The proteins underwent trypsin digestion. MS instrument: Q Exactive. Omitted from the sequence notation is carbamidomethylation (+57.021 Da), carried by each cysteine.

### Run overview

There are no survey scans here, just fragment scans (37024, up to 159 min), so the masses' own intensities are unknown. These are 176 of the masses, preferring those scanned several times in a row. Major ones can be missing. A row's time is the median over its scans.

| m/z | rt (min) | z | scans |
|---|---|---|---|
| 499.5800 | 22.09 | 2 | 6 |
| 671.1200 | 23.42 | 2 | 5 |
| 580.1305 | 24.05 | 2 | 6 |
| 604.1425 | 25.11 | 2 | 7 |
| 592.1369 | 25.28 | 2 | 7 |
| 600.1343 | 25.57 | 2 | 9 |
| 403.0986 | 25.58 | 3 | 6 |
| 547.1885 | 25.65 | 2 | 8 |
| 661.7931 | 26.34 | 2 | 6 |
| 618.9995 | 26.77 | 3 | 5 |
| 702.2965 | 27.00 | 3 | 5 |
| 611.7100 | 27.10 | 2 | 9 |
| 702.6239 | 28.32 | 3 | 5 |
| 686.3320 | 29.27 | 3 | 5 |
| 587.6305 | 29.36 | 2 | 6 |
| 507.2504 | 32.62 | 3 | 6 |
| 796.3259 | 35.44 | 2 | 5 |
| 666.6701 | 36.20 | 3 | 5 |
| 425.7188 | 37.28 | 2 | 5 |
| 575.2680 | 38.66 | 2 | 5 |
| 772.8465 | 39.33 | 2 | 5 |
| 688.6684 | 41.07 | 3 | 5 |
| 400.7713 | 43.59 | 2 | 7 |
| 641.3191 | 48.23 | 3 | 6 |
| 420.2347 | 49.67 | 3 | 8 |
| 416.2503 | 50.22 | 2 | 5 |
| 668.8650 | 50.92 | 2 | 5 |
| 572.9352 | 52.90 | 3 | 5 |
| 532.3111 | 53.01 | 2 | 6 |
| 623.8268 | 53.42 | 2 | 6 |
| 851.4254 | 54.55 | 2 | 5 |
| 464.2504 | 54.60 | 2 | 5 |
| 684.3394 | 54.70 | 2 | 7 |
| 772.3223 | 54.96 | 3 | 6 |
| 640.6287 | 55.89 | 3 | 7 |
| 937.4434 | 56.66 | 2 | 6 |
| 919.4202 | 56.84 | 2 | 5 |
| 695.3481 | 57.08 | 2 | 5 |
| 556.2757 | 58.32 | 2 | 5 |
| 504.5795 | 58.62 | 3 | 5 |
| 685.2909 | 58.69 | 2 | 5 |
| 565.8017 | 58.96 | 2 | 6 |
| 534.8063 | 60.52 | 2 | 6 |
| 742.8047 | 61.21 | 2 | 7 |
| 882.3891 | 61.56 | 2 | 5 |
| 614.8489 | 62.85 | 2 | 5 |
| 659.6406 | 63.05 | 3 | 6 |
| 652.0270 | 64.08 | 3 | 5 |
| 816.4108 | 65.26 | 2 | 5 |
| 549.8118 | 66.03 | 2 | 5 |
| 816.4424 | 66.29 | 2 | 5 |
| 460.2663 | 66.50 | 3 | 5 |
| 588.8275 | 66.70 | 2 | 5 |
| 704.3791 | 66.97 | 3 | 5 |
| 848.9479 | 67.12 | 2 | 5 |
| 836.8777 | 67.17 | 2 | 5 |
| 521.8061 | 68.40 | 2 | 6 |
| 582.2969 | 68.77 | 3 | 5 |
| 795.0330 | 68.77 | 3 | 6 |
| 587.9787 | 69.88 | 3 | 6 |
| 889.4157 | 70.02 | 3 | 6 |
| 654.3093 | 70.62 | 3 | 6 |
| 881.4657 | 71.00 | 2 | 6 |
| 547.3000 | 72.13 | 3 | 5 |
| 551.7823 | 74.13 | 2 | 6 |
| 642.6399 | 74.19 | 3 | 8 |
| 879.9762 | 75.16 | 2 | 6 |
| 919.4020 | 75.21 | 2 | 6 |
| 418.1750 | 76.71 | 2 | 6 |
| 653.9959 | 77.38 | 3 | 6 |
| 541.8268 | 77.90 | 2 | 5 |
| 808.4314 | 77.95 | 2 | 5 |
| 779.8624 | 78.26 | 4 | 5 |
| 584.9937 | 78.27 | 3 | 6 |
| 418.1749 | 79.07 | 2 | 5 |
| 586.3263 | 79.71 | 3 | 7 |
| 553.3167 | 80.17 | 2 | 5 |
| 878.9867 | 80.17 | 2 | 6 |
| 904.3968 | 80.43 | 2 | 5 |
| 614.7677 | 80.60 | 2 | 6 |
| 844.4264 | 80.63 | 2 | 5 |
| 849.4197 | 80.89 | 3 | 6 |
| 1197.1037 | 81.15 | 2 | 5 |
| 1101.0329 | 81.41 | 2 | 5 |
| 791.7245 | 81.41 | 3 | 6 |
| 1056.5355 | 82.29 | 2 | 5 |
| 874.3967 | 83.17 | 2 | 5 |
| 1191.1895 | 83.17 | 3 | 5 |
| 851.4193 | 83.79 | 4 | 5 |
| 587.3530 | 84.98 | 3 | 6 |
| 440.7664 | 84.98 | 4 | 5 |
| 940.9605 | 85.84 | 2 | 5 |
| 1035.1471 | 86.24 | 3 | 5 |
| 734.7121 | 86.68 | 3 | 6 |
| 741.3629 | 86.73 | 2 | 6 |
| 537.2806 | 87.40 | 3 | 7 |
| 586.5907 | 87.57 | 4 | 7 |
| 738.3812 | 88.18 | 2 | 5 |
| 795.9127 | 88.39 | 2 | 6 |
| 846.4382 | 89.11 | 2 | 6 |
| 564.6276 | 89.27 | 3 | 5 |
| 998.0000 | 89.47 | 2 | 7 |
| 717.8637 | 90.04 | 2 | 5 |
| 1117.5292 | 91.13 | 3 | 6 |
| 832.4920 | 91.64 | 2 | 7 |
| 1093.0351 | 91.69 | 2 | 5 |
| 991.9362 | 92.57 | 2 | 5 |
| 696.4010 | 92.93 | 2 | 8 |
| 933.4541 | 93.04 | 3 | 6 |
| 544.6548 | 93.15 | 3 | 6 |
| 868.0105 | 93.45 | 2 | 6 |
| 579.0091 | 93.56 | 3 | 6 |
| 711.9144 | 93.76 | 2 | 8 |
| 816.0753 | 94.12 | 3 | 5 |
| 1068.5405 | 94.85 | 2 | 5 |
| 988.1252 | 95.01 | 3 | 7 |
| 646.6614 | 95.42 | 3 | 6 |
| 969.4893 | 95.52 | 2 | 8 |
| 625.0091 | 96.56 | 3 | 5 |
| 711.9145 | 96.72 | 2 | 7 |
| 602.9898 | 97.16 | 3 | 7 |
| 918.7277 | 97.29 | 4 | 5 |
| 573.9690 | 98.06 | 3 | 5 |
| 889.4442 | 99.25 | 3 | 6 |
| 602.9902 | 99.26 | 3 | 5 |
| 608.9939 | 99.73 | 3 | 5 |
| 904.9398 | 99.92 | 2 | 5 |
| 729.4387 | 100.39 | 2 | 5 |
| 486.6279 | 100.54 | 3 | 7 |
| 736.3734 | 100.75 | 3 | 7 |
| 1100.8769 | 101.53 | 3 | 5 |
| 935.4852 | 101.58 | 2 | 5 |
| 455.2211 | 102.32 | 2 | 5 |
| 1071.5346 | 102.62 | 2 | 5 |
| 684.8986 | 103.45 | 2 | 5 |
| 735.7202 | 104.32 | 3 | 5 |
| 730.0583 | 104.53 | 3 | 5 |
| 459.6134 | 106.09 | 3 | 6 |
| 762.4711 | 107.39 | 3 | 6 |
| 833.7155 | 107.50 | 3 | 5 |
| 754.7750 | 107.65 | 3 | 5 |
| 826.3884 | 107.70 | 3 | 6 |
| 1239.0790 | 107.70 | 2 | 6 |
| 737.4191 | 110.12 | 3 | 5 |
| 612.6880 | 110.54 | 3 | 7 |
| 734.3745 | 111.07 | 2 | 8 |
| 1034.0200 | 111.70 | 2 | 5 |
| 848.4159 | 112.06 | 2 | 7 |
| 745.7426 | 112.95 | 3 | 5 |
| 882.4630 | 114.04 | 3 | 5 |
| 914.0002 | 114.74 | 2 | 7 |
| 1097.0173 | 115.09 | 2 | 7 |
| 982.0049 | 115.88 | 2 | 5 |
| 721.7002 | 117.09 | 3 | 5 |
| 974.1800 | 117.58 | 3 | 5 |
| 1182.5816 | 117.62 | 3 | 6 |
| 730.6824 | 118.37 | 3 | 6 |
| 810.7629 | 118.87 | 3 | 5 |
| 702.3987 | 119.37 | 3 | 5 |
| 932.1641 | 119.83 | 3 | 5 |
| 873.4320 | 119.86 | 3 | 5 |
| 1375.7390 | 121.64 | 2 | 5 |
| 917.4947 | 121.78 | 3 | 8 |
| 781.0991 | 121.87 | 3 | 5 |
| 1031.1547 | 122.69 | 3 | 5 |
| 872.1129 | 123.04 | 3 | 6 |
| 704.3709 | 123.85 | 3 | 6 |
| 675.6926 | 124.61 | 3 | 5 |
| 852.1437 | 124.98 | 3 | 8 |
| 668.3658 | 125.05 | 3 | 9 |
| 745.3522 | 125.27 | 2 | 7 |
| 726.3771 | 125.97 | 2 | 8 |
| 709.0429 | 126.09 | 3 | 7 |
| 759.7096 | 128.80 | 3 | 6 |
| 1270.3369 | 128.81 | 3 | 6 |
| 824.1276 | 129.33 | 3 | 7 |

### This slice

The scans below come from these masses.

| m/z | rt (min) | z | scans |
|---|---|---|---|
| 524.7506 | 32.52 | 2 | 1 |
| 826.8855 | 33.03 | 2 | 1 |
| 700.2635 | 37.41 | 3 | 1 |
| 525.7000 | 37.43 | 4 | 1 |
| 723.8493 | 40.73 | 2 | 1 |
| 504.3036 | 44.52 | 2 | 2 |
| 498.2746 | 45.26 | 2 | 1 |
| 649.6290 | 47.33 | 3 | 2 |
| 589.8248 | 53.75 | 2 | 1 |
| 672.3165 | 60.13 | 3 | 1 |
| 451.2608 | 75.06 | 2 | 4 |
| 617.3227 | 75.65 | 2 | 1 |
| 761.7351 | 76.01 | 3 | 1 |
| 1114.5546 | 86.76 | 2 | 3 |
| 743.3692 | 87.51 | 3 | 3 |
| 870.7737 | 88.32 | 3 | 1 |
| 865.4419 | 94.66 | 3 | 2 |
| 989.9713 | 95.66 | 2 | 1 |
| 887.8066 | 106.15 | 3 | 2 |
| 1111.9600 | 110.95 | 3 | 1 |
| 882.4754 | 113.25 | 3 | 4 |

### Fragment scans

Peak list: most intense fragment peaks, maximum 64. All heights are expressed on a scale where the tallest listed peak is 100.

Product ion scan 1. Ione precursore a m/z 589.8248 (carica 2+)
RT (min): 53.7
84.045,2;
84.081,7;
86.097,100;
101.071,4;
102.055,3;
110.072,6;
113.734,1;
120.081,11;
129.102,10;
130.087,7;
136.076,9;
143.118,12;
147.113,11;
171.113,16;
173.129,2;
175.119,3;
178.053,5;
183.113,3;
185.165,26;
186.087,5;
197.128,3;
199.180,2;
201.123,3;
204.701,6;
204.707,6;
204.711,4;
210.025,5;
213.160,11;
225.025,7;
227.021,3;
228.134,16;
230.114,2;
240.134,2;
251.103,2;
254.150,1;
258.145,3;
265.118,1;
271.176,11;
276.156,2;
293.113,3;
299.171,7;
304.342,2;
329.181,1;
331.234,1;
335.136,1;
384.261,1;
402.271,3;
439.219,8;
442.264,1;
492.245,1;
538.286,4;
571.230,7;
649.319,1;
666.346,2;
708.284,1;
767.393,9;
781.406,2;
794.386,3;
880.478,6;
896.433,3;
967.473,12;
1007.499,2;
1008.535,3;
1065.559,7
Interpretation: LGGALTQVYEK
Assignment confidence: 99%
Peak identities: 147.113 (y(1)); 276.156 (y(2)); 439.219 (y(3)); 538.286 (y(4)); 666.346 (y(5)); 767.393 (y(6)); 880.478 (y(7)); 1008.535 (y(9)); 1065.559 (y(10)); 171.113 (b(2)); 228.134 (b(3)); 299.171 (b(4)); 129.102 (y(1)-H2O); 130.087 (y(1)-NH3); 258.145 (y(2)-H2O); 649.319 (y(5)-NH3); 143.118 (a(2)); 271.176 (a(4)); 186.087 (internal-GGA); 230.114 (internal-TQ); 265.118 (internal-YE-CO); 293.113 (internal-YE); 329.181 (internal-TQV); 442.264 (internal-LTQV); 492.245 (internal-TQVY); 84.045 (immonium E-H2O); 84.081 (immonium K-NH3); 86.097 (immonium L/I); 101.071 (immonium Q); 102.055 (immonium E); 136.076 (immonium Y)

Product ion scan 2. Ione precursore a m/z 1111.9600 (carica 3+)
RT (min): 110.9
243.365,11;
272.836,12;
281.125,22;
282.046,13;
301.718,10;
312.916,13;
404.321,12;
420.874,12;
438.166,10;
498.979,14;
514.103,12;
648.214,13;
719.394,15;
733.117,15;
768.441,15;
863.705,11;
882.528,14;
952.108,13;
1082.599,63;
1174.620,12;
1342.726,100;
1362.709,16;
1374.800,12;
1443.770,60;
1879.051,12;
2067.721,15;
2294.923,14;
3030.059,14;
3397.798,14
Interpretation: HLILQYISNPNSIILAVTPANIDLATSEALK via the M+1 peak
Assignment confidence: 60%
Peak identities: 719.394 (y(7)); 1342.726 (y(13)); 1443.770 (y(14)); 768.441 (b(6)); 1082.599 (b(9)); 1362.709 (b(12)-H2O)

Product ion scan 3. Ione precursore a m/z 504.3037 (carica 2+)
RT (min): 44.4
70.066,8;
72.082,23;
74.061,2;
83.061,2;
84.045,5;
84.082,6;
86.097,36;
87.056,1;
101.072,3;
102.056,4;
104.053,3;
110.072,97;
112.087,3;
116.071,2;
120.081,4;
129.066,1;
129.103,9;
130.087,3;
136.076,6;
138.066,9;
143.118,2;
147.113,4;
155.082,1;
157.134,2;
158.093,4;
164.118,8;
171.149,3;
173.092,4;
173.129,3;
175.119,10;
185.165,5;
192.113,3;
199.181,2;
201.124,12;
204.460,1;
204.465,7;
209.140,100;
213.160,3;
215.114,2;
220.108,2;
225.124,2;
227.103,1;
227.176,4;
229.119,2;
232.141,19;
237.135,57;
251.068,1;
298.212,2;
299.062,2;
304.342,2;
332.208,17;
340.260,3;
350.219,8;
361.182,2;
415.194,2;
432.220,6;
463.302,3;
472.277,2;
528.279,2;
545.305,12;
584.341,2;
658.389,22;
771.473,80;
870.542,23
Interpretation: HVILLAEGR
Assignment confidence: 99%
Peak identities: 175.119 (y(1)); 232.141 (y(2)); 361.182 (y(3)); 432.220 (y(4)); 545.305 (y(5)); 658.389 (y(6)); 771.473 (y(7)); 870.542 (y(8)); 237.135 (b(2)); 350.219 (b(3)); 463.302 (b(4)); 158.093 (y(1)-NH3); 215.114 (y(2)-NH3); 415.194 (y(4)-NH3); 528.279 (y(5)-NH3); 332.208 (b(3)-H2O); 209.140 (a(2)); 185.165 (internal-VI-CO); 199.181 (internal-IL-CO); 213.160 (internal-VI); 227.176 (internal-IL); 298.212 (internal-LLA); 340.260 (internal-ILL); 72.082 (immonium V); 84.045 (immonium E-H2O); 86.097 (immonium L/I); 102.056 (immonium E); 110.072 (immonium H); 112.087 (immonium R-NH3)

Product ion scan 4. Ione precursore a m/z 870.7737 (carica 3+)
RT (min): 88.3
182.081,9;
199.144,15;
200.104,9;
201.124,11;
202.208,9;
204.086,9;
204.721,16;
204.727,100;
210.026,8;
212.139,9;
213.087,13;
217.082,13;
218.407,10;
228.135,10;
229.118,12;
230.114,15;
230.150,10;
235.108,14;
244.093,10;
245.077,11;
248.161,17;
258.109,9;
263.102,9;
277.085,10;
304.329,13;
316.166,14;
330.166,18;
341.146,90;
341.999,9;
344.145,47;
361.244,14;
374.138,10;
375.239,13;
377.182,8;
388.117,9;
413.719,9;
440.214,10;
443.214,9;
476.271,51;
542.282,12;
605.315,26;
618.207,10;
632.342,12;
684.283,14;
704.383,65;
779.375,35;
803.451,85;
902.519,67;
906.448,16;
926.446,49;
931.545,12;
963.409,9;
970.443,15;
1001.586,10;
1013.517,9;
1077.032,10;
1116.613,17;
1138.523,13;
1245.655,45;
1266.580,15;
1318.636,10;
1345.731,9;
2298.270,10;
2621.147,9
Interpretation: KFVQEM[+15.9949]FPDQVEDVVVVEDLTK
Assignment confidence: 99%
Peak identities: 248.161 (y(2)); 361.244 (y(3)); 476.271 (y(4)); 605.315 (y(5)); 704.383 (y(6)); 803.451 (y(7)); 902.519 (y(8)); 1001.586 (y(9)); 1116.613 (y(10)); 1245.655 (y(11)); 375.239 (b(3)); 632.342 (b(5)); 779.375 (b(6)); 926.446 (b(7)); 1138.523 (b(9)); 1266.580 (b(10)); 230.150 (y(2)-H2O); 199.144 (internal-VV); 201.124 (internal-VE-CO); 213.087 (internal-PD); 217.082 (internal-ED-CO); 228.135 (internal-VQ); 229.118 (internal-VE); 230.114 (internal-QE-CO); 244.093 (internal-DQ); 245.077 (internal-ED); 258.109 (internal-QE); 277.085 (internal-EM[+15.9949]); 330.166 (internal-DLT); 341.146 (internal-PDQ); 344.145 (internal-VED); 440.214 (internal-PDQV); 443.214 (internal-VEDV); 684.283 (internal-PDQVED)

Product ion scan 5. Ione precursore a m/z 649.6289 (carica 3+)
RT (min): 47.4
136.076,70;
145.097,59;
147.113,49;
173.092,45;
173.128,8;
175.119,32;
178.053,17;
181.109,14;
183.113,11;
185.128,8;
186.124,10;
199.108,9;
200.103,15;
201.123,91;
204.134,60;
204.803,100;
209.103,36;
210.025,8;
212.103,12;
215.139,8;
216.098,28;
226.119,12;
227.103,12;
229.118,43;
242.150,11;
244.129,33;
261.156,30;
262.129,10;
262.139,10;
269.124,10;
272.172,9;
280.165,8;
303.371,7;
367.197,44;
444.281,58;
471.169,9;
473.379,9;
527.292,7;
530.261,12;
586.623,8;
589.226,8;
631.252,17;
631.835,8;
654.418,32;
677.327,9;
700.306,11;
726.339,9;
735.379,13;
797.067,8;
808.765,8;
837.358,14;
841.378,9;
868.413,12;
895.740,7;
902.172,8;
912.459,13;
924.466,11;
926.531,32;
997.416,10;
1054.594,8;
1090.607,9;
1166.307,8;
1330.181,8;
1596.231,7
Interpretation: LQERPEDNQCFYYGK
Assignment confidence: 99%
Peak identities: 147.113 (y(1)); 204.134 (y(2)); 367.197 (y(3)); 530.261 (y(4)); 677.327 (y(5)); 837.358 (y(6)); 242.150 (b(2)); 527.292 (b(4)); 868.413 (b(7)); 186.124 (y(2)-H2O); 735.379 (b(6)-H2O); 700.306 (b(11)-H2O++); 471.169 (internal-CFY); 136.076 (immonium Y)

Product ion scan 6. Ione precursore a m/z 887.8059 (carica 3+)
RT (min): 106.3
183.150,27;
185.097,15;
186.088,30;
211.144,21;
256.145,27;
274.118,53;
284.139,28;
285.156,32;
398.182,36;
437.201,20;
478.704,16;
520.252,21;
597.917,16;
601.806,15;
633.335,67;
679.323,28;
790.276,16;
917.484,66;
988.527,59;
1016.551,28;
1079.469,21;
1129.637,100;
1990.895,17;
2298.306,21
Interpretation: HEPVGIVGQVIPWNFPLVM[+15.9949]QAWK
Assignment confidence: 90%
Peak identities: 679.323 (y(5)); 988.527 (y(8)); 520.252 (b(5)); 633.335 (b(6)); 917.484 (b(9)); 1016.551 (b(10)); 1129.637 (b(11)); 183.150 (internal-IP-CO); 186.088 (internal-GQ); 211.144 (internal-IP); 256.145 (internal-PW-CO); 284.139 (internal-PW); 285.156 (internal-VGQ); 398.182 (internal-PWN)

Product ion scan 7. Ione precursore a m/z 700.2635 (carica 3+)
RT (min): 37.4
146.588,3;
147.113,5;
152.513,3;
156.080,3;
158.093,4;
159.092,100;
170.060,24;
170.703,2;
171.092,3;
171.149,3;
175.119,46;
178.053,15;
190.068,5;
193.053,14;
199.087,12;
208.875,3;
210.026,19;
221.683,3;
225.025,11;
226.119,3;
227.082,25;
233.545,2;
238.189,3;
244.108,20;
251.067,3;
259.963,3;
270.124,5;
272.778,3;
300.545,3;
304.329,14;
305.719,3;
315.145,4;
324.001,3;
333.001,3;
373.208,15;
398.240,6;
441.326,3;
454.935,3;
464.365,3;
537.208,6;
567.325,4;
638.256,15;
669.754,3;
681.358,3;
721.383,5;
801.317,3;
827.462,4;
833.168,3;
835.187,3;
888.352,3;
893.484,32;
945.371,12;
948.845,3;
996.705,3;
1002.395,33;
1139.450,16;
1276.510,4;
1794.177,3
Interpretation: WGAGCMCHHGGSYTCSDR
Assignment confidence: 99%
Peak identities: 175.119 (y(1)); 537.208 (y(4)); 638.256 (y(5)); 801.317 (y(6)); 888.352 (y(7)); 945.371 (y(8)); 1002.395 (y(9)); 1139.450 (y(10)); 1276.510 (y(11)); 244.108 (b(2)); 315.145 (b(3)); 158.093 (y(1)-NH3); 159.092 (immonium W)

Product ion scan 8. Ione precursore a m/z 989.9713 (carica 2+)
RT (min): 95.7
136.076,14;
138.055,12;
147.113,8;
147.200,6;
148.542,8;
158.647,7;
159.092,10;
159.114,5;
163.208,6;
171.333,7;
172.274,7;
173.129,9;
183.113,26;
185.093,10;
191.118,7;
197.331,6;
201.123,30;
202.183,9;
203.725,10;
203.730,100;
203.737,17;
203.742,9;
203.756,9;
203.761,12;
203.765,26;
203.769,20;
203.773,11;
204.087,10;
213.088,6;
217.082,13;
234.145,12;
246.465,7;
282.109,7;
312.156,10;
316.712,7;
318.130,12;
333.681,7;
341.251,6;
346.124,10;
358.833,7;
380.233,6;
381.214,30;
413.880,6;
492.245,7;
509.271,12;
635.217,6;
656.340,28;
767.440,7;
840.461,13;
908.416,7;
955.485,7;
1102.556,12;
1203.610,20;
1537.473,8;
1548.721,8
Interpretation: ISETTDETFDALFQFSK
Assignment confidence: 99%
Peak identities: 147.113 (y(1)); 234.145 (y(2)); 381.214 (y(3)); 509.271 (y(4)); 656.340 (y(5)); 840.461 (y(7)); 955.485 (y(8)); 1102.556 (y(9)); 1203.610 (y(10)); 1548.721 (y(13)); 201.123 (b(2)); 492.245 (y(4)-NH3); 183.113 (b(2)-H2O); 312.156 (b(3)-H2O); 173.129 (a(2)); 318.130 (internal-SET); 346.124 (internal-TDE)

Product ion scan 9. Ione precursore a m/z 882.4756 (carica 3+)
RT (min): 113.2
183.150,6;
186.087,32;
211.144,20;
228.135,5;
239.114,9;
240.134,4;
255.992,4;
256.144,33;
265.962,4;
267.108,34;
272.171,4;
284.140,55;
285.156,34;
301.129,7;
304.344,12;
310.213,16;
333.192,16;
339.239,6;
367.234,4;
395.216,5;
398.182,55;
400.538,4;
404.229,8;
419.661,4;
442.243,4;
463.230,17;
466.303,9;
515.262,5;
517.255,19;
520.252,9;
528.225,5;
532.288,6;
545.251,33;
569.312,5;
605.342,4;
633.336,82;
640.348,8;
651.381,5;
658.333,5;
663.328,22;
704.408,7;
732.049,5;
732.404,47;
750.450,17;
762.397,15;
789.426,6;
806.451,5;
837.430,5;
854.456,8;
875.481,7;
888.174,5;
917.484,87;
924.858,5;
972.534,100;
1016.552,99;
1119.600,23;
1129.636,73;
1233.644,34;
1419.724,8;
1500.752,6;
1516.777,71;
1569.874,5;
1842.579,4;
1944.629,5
Against scan 6, this peptide measures about 15.99 Da lighter. Recurring here: that scan's b(5), b(6), b(9), b(10) and b(11). Shifted by that mass: scan 6's y(5) to 663.328, y(8) to 972.534.
Interpretation: HEPVGIVGQVIPWNFPLVMQAWK
Assignment confidence: 99%
Peak identities: 333.192 (y(2)); 404.229 (y(3)); 532.288 (y(4)); 663.328 (y(5)); 762.397 (y(6)); 875.481 (y(7)); 972.534 (y(8)); 1119.600 (y(9)); 1233.644 (y(10)); 1419.724 (y(11)); 1516.777 (y(12)); 267.108 (b(2)); 463.230 (b(4)); 520.252 (b(5)); 633.336 (b(6)); 732.404 (b(7)); 789.426 (b(8)); 395.216 (b(8)++); 917.484 (b(9)); 1016.552 (b(10)); 1129.636 (b(11)); 515.262 (y(4)-NH3); 239.114 (a(2)); 605.342 (a(6)); 704.408 (a(7)); 183.150 (internal-IP-CO); 186.087 (internal-GQ); 211.144 (internal-IP); 228.135 (internal-QV); 256.144 (internal-PW-CO); 284.140 (internal-PW); 285.156 (internal-VGQ); 301.129 (internal-WN); 310.213 (internal-VIP); 367.234 (internal-PVGI); 398.182 (internal-PWN); 466.303 (internal-PVGIV); 545.251 (internal-PWNF); 569.312 (internal-PLVMQ); 640.348 (internal-PLVMQA)

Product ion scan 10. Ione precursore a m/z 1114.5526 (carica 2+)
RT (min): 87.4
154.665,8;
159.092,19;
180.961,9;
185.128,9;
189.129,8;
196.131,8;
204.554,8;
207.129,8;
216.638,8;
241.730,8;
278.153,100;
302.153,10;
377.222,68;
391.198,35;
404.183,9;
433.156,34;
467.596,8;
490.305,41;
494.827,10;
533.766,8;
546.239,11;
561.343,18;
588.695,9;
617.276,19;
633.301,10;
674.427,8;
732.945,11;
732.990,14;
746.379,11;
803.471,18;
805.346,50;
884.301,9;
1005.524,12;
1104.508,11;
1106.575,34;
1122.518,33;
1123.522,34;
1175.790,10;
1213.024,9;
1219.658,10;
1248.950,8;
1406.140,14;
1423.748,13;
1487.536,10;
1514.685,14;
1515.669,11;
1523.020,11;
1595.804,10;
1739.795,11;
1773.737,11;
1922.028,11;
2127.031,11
Interpretation: KFDQNGDGFITSDELALVMK
Assignment confidence: 99%
Peak identities: 278.153 (y(2)); 377.222 (y(3)); 490.305 (y(4)); 561.343 (y(5)); 674.427 (y(6)); 803.471 (y(7)); 1005.524 (y(9)); 1106.575 (y(10)); 1219.658 (y(11)); 1423.748 (y(13)); 1595.804 (y(15)); 391.198 (b(3)); 633.301 (b(5)); 805.346 (b(7)); 1122.518 (b(10)); 1104.508 (b(10)-H2O); 185.128 (internal-LA); 433.156 (internal-TSDE); 1123.522 (b(10) isotope)

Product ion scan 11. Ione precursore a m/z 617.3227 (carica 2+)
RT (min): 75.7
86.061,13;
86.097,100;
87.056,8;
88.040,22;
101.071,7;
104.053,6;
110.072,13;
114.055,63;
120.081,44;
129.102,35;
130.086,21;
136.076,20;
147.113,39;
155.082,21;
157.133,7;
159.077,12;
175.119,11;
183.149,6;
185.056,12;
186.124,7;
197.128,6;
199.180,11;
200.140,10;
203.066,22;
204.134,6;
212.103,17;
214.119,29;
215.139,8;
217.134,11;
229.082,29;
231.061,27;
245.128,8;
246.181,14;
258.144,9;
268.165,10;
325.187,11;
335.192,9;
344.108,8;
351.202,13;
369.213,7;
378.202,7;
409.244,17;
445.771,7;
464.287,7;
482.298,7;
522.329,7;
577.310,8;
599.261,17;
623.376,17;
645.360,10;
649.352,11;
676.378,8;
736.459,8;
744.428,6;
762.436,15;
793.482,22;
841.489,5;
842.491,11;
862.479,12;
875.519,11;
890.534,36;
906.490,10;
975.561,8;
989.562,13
Interpretation: [+42.0106]-ADDPGLTLYVK
Assignment confidence: 99%
Peak identities: 147.113 (y(1)); 246.181 (y(2)); 409.244 (y(3)); 522.329 (y(4)); 623.376 (y(5)); 736.459 (y(6)); 793.482 (y(7)); 890.534 (y(8)); 445.771 (y(8)++); 114.055 (b(1)); 229.082 (b(2)); 344.108 (b(3)); 129.102 (y(1)-H2O); 130.086 (y(1)-NH3); 86.061 (a(1)); 155.082 (internal-PG); 197.128 (internal-LT-H2O); 203.066 (internal-DD-CO); 215.139 (internal-LT); 231.061 (internal-DD); 268.165 (internal-PGL); 369.213 (internal-PGLT); 378.202 (internal-TLY); 482.298 (internal-PGLTL); 645.360 (internal-PGLTLY); 86.097 (immonium L/I); 88.040 (immonium D); 136.076 (immonium Y)

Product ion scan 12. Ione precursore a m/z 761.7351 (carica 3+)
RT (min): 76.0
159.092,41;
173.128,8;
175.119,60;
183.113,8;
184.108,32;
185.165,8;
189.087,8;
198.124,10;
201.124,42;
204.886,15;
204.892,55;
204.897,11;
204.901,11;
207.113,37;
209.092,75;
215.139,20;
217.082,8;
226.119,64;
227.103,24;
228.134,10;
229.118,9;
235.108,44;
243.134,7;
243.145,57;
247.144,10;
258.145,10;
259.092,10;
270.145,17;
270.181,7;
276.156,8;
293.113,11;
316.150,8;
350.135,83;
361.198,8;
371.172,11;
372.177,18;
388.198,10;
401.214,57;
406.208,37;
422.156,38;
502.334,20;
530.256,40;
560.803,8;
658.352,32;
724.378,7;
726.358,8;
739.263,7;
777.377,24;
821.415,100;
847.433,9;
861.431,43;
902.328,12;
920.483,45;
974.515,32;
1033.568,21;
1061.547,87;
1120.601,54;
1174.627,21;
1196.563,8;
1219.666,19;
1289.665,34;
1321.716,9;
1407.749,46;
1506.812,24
Interpretation: NKYEEIVSTVSLVYKEPER
Assignment confidence: 99%
Peak identities: 175.119 (y(1)); 401.214 (y(3)); 530.256 (y(4)); 658.352 (y(5)); 821.415 (y(6)); 920.483 (y(7)); 1033.568 (y(8)); 1120.601 (y(9)); 560.803 (y(9)++); 1219.666 (y(10)); 1407.749 (y(12)); 1506.812 (y(13)); 243.145 (b(2)); 406.208 (b(3)); 777.377 (b(6)); 226.119 (b(2)-NH3); 388.198 (b(3)-H2O); 173.128 (internal-TV-CO); 183.113 (internal-TV-H2O); 189.087 (internal-ST); 201.124 (internal-TV); 209.092 (internal-EP-H2O); 215.139 (internal-EI-CO); 227.103 (internal-EP); 243.134 (internal-EI); 258.145 (internal-KE); 259.092 (internal-EE); 293.113 (internal-YE); 372.177 (internal-EEI); 422.156 (internal-YEE)

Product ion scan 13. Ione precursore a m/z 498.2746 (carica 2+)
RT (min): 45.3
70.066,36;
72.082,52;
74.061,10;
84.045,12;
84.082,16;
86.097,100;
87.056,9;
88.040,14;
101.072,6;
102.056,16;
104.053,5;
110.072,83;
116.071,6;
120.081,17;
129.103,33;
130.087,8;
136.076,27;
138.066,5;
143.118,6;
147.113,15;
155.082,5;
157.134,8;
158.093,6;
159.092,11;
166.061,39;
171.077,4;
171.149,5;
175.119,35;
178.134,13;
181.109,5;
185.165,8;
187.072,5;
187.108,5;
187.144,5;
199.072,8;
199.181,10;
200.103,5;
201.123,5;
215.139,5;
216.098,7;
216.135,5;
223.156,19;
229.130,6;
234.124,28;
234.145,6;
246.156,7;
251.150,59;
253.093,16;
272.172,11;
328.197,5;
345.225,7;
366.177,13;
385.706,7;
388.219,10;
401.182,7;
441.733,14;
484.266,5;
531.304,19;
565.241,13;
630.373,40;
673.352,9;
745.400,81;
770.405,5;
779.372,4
Interpretation: LHDVWVAR
Assignment confidence: 99%
Peak identities: 175.119 (y(1)); 246.156 (y(2)); 345.225 (y(3)); 531.304 (y(4)); 630.373 (y(5)); 745.400 (y(6)); 441.733 (y(7)++); 251.150 (b(2)); 366.177 (b(3)); 158.093 (y(1)-NH3); 229.130 (y(2)-NH3); 328.197 (y(3)-NH3); 223.156 (a(2)); 253.093 (internal-HD); 401.182 (internal-DVW); 72.082 (immonium V); 86.097 (immonium L/I); 88.040 (immonium D); 110.072 (immonium H); 159.092 (immonium W)

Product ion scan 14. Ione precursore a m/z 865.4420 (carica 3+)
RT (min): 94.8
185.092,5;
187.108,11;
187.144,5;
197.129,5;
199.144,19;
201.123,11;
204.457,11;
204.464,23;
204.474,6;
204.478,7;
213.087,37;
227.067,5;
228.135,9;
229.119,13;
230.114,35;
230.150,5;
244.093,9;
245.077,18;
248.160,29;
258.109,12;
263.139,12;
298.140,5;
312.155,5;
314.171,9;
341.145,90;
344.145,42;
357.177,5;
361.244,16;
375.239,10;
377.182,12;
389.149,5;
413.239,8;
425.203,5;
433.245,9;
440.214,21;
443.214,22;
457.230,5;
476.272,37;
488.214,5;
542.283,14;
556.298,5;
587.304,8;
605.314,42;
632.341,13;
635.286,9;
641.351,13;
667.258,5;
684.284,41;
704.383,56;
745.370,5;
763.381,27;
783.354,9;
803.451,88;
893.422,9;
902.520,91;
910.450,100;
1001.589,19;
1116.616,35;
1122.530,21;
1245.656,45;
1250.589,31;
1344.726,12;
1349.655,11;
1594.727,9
Relative to scan 4, the neutral mass is about 16.00 Da lighter. Recurring here: that scan's y(4), y(5), y(6), y(7), y(8), y(9), y(10) and y(11). Shifted by that mass: scan 4's b(6) to 763.381, b(7) to 910.450, b(9) to 1122.530, b(10) to 1250.589.
Interpretation: KFVQEMFPDQVEDVVVVEDLTK
Assignment confidence: 99%
Peak identities: 248.160 (y(2)); 361.244 (y(3)); 476.272 (y(4)); 605.314 (y(5)); 704.383 (y(6)); 803.451 (y(7)); 902.520 (y(8)); 1001.589 (y(9)); 1116.616 (y(10)); 1245.656 (y(11)); 1344.726 (y(12)); 375.239 (b(3)); 632.341 (b(5)); 763.381 (b(6)); 910.450 (b(7)); 1122.530 (b(9)); 1250.589 (b(10)); 1349.655 (b(11)); 230.150 (y(2)-H2O); 587.304 (y(5)-H2O); 745.370 (b(6)-H2O); 893.422 (b(7)-NH3); 185.092 (internal-PD-CO); 199.144 (internal-VV); 201.123 (internal-VE-CO); 213.087 (internal-PD); 227.067 (internal-ED-H2O); 228.135 (internal-VQ); 229.119 (internal-VE); 230.114 (internal-QE-CO); 244.093 (internal-DQ); 245.077 (internal-ED); 258.109 (internal-QE); 314.171 (internal-DVV); 341.145 (internal-PDQ); 344.145 (internal-VED); 357.177 (internal-VQE); 389.149 (internal-QEM); 413.239 (internal-DVVV); 440.214 (internal-PDQV); 443.214 (internal-VEDV); 457.230 (internal-VEDL); 488.214 (internal-VQEM); 684.284 (internal-PDQVED)

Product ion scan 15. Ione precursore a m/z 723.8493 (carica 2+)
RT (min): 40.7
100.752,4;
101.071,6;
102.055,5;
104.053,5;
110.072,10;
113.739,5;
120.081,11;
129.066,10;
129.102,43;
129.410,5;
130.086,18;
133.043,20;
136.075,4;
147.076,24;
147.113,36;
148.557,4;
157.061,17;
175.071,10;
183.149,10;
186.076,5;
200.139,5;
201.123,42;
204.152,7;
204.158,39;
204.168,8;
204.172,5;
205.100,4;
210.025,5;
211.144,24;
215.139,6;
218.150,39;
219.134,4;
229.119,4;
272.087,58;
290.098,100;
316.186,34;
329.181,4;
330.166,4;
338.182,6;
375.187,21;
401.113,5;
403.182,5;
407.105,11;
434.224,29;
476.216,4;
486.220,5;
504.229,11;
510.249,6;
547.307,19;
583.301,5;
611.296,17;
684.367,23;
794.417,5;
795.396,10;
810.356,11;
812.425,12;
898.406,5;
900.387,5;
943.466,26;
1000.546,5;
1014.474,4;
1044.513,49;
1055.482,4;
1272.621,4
Interpretation: none found

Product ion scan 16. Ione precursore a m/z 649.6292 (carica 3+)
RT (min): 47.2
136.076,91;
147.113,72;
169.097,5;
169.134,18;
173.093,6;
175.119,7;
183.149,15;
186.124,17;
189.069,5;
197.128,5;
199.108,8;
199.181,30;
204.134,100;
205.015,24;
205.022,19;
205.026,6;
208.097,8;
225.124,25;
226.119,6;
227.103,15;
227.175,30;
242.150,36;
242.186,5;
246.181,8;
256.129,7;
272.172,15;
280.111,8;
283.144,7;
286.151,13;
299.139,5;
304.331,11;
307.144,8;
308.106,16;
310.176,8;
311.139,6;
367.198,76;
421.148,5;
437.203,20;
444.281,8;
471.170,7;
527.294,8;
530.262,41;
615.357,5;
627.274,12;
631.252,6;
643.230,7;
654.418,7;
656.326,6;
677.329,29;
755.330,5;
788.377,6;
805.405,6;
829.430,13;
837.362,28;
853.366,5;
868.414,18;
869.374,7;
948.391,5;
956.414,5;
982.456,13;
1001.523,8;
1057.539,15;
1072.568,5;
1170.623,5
Same precursor as scan 5 and at about the same time. Shared peaks include that scan's b(4), b(7), y(1), y(2), y(3), y(4), y(5) and y(6).
Interpretation: LQERPEDNQCFYYGK
Assignment confidence: 99%
Peak identities: 147.113 (y(1)); 204.134 (y(2)); 367.198 (y(3)); 530.262 (y(4)); 677.329 (y(5)); 837.362 (y(6)); 853.366 (y(13)++); 242.150 (b(2)); 527.294 (b(4)); 868.414 (b(7)); 982.456 (b(8)); 186.124 (y(2)-H2O); 948.391 (y(7)-NH3); 225.124 (b(2)-NH3); 199.108 (internal-PE-CO); 227.103 (internal-PE); 280.111 (internal-CF-CO); 283.144 (internal-FY-CO); 286.151 (internal-ER); 308.106 (internal-CF); 311.139 (internal-FY); 471.170 (internal-CFY); 136.076 (immonium Y)

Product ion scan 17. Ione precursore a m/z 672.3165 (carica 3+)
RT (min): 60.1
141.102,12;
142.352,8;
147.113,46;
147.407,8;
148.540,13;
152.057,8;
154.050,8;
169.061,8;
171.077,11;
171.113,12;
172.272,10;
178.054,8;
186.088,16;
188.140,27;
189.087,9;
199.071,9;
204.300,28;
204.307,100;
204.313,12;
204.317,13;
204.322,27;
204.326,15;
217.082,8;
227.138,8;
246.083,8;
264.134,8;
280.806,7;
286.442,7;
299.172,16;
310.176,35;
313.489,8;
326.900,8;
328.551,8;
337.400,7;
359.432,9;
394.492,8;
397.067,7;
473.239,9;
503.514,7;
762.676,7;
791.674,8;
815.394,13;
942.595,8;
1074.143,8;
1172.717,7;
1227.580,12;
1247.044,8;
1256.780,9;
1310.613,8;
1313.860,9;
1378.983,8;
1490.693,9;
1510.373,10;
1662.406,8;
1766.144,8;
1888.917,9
Interpretation: LGQSGPTM[+15.9949]FQHDLNYYK
Assignment confidence: 90%
Peak identities: 147.113 (y(1)); 310.176 (y(2)); 473.239 (y(3)); 815.394 (y(6)); 1227.580 (y(9)); 171.113 (b(2)); 299.172 (b(3)); 1310.613 (y(10)-CH4SO)

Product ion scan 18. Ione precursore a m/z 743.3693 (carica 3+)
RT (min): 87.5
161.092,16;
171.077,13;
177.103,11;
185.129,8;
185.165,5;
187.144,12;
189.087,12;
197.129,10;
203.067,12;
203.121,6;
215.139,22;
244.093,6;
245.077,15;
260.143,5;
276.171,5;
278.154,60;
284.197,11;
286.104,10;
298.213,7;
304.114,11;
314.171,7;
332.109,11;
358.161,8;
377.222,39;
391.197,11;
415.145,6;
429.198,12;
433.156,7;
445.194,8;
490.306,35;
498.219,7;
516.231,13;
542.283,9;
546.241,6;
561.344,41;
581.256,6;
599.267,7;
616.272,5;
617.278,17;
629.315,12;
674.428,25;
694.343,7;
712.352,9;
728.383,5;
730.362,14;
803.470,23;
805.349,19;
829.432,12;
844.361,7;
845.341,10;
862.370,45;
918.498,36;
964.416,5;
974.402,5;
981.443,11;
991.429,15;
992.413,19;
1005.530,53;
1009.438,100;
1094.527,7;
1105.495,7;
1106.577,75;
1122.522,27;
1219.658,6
The same neutral mass as scan 10, at another charge and at about the same time. Recurring here: that scan's y(3), y(4), y(5), y(6), y(7), y(9), y(10) and y(11).
Interpretation: KFDQNGDGFITSDELALVMK
Assignment confidence: 99%
Peak identities: 278.154 (y(2)); 377.222 (y(3)); 490.306 (y(4)); 561.344 (y(5)); 674.428 (y(6)); 803.470 (y(7)); 918.498 (y(8)); 1005.530 (y(9)); 1106.577 (y(10)); 1219.658 (y(11)); 276.171 (b(2)); 391.197 (b(3)); 805.349 (b(7)); 862.370 (b(8)); 1009.438 (b(9)); 1122.522 (b(10)); 260.143 (y(2)-H2O); 616.272 (b(5)-NH3); 844.361 (b(8)-H2O); 845.341 (b(8)-NH3); 991.429 (b(9)-H2O); 992.413 (b(9)-NH3); 1105.495 (b(10)-NH3); 981.443 (a(9)); 1094.527 (a(10)); 161.092 (internal-TS-CO); 171.077 (internal-TS-H2O); 185.129 (internal-LA); 187.144 (internal-IT-CO); 189.087 (internal-TS); 197.129 (internal-IT-H2O); 203.067 (internal-SD); 215.139 (internal-IT); 244.093 (internal-DQ); 245.077 (internal-DE); 284.197 (internal-ALV); 286.104 (internal-TSD-H2O); 298.213 (internal-LAL); 304.114 (internal-TSD); 314.171 (internal-ELA); 332.109 (internal-SDE); 358.161 (internal-DEL); 429.198 (internal-DELA); 433.156 (internal-TSDE); 445.194 (internal-SDEL)

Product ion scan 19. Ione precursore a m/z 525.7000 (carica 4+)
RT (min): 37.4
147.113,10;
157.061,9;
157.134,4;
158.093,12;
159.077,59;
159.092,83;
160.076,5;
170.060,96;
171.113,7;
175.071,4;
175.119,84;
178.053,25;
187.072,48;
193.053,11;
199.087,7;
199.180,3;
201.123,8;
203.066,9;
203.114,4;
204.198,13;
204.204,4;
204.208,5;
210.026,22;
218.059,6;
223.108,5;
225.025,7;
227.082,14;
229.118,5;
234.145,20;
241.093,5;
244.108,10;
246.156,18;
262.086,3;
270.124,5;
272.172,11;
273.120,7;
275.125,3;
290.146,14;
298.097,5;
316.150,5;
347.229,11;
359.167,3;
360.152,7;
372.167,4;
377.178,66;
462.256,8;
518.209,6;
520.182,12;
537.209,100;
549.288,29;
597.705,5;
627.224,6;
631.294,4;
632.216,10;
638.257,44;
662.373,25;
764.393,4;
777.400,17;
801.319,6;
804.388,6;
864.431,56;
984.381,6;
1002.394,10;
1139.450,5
Interpretation: WGAGCMCHHGGSYTCSDR via the M+1 peak
Assignment confidence: 99%
Peak identities: 175.119 (y(1)); 290.146 (y(2)); 377.178 (y(3)); 537.209 (y(4)); 638.257 (y(5)); 801.319 (y(6)); 1002.394 (y(9)); 1139.450 (y(10)); 244.108 (b(2)); 372.167 (b(4)); 158.093 (y(1)-NH3); 273.120 (y(2)-NH3); 359.167 (y(3)-H2O); 360.152 (y(3)-NH3); 520.182 (y(4)-NH3); 984.381 (y(9)-H2O); 175.071 (internal-SD-CO); 203.066 (internal-SD); 218.059 (internal-GC); 262.086 (internal-TC); 275.125 (internal-HH); 298.097 (internal-CH); 159.092 (immonium W)

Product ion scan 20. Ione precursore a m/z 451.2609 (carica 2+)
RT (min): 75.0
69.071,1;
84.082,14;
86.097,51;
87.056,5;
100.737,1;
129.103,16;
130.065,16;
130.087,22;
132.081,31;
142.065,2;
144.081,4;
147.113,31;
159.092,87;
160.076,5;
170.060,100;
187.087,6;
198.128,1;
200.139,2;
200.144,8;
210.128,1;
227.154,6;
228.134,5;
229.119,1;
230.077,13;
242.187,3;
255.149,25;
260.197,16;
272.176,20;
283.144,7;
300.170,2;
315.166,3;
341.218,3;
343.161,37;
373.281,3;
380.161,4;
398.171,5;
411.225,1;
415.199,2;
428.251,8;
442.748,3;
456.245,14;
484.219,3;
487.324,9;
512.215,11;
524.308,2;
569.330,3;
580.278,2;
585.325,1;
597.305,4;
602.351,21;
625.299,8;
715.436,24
Interpretation: WLDNLLK
Assignment confidence: 99%
Peak identities: 147.113 (y(1)); 260.197 (y(2)); 373.281 (y(3)); 487.324 (y(4)); 602.351 (y(5)); 715.436 (y(6)); 300.170 (b(2)); 415.199 (b(3)); 129.103 (y(1)-H2O); 130.087 (y(1)-NH3); 242.187 (y(2)-H2O); 585.325 (y(5)-NH3); 512.215 (b(4)-NH3); 625.299 (b(5)-NH3); 272.176 (a(2)); 442.748 (prec-NH3++); 200.139 (internal-NL-CO); 228.134 (internal-NL); 229.119 (internal-LD); 230.077 (internal-DN); 341.218 (internal-NLL); 343.161 (internal-LDN); 456.245 (internal-LDNL); 84.082 (immonium K-NH3); 86.097 (immonium L/I); 87.056 (immonium N); 159.092 (immonium W)

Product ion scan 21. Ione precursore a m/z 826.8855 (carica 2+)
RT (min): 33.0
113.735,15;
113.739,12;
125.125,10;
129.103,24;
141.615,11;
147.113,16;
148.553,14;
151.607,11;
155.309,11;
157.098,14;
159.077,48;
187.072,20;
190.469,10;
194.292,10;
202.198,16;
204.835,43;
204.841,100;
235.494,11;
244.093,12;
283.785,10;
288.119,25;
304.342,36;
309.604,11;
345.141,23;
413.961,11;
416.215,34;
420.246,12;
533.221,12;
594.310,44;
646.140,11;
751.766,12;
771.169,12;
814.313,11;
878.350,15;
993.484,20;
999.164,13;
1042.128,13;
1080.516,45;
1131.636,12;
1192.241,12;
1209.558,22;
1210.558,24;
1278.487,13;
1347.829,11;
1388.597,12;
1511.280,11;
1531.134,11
Interpretation: TGEGVESNGEVSSSSVK
Assignment confidence: 99%
Peak identities: 147.113 (y(1)); 420.246 (y(4)); 594.310 (y(6)); 993.484 (y(10)); 1080.516 (y(11)); 1209.558 (y(12)); 159.077 (b(2)); 288.119 (b(3)); 345.141 (b(4)); 129.103 (y(1)-H2O); 244.093 (internal-GEG); 1210.558 (y(12) isotope)

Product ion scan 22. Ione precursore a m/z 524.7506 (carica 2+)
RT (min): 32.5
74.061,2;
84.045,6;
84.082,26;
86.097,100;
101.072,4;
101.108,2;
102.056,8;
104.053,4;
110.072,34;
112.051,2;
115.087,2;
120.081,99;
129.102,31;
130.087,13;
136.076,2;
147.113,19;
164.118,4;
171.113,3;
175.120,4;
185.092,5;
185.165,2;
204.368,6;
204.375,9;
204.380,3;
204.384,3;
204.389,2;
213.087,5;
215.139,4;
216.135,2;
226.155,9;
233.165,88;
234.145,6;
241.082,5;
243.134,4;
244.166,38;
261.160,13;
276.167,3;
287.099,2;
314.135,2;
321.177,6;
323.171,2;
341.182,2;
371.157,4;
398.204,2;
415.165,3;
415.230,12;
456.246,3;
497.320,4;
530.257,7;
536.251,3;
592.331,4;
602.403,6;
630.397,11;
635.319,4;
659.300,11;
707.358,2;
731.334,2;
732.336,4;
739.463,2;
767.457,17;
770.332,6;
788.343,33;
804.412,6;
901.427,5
Interpretation: FIEEDGNPK
Assignment confidence: 99%
Peak identities: 147.113 (y(1)); 244.166 (y(2)); 415.230 (y(4)); 530.257 (y(5)); 659.300 (y(6)); 788.343 (y(7)); 901.427 (y(8)); 261.160 (b(2)); 129.102 (y(1)-H2O); 130.087 (y(1)-NH3); 226.155 (y(2)-H2O); 341.182 (y(3)-NH3); 398.204 (y(4)-NH3); 770.332 (y(7)-H2O); 233.165 (a(2)); 215.139 (internal-IE-CO); 243.134 (internal-IE); 287.099 (internal-DGN); 84.045 (immonium E-H2O); 84.082 (immonium K-NH3); 86.097 (immonium L/I); 101.108 (immonium K); 102.056 (immonium E); 120.081 (immonium F)

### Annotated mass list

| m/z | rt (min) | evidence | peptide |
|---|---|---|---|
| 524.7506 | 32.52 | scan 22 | FIEEDGNPK |
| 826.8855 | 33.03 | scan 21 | TGEGVESNGEVSSSSVK |
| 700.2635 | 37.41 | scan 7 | WGAGCMCHHGGSYTCSDR |
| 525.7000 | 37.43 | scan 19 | WGAGCMCHHGGSYTCSDR via the M+1 peak |
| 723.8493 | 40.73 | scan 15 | unlabelled |
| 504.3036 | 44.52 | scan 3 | HVILLAEGR |
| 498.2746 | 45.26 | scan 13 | LHDVWVAR |
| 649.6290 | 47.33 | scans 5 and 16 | LQERPEDNQCFYYGK |
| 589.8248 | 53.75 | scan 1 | LGGALTQVYEK |
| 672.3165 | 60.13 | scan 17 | LGQSGPTM[+15.9949]FQHDLNYYK |
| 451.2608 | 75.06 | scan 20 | WLDNLLK |
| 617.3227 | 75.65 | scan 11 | [+42.0106]-ADDPGLTLYVK |
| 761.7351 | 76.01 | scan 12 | NKYEEIVSTVSLVYKEPER |
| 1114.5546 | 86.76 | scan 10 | KFDQNGDGFITSDELALVMK |
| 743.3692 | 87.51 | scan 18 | KFDQNGDGFITSDELALVMK |
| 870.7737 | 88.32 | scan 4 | KFVQEM[+15.9949]FPDQVEDVVVVEDLTK |
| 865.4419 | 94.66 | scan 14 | KFVQEMFPDQVEDVVVVEDLTK |
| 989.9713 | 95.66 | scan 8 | ISETTDETFDALFQFSK |
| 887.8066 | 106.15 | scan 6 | HEPVGIVGQVIPWNFPLVM[+15.9949]QAWK |
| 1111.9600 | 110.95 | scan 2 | HLILQYISNPNSIILAVTPANIDLATSEALK via the M+1 peak (uncertain) |
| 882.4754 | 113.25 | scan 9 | HEPVGIVGQVIPWNFPLVMQAWK |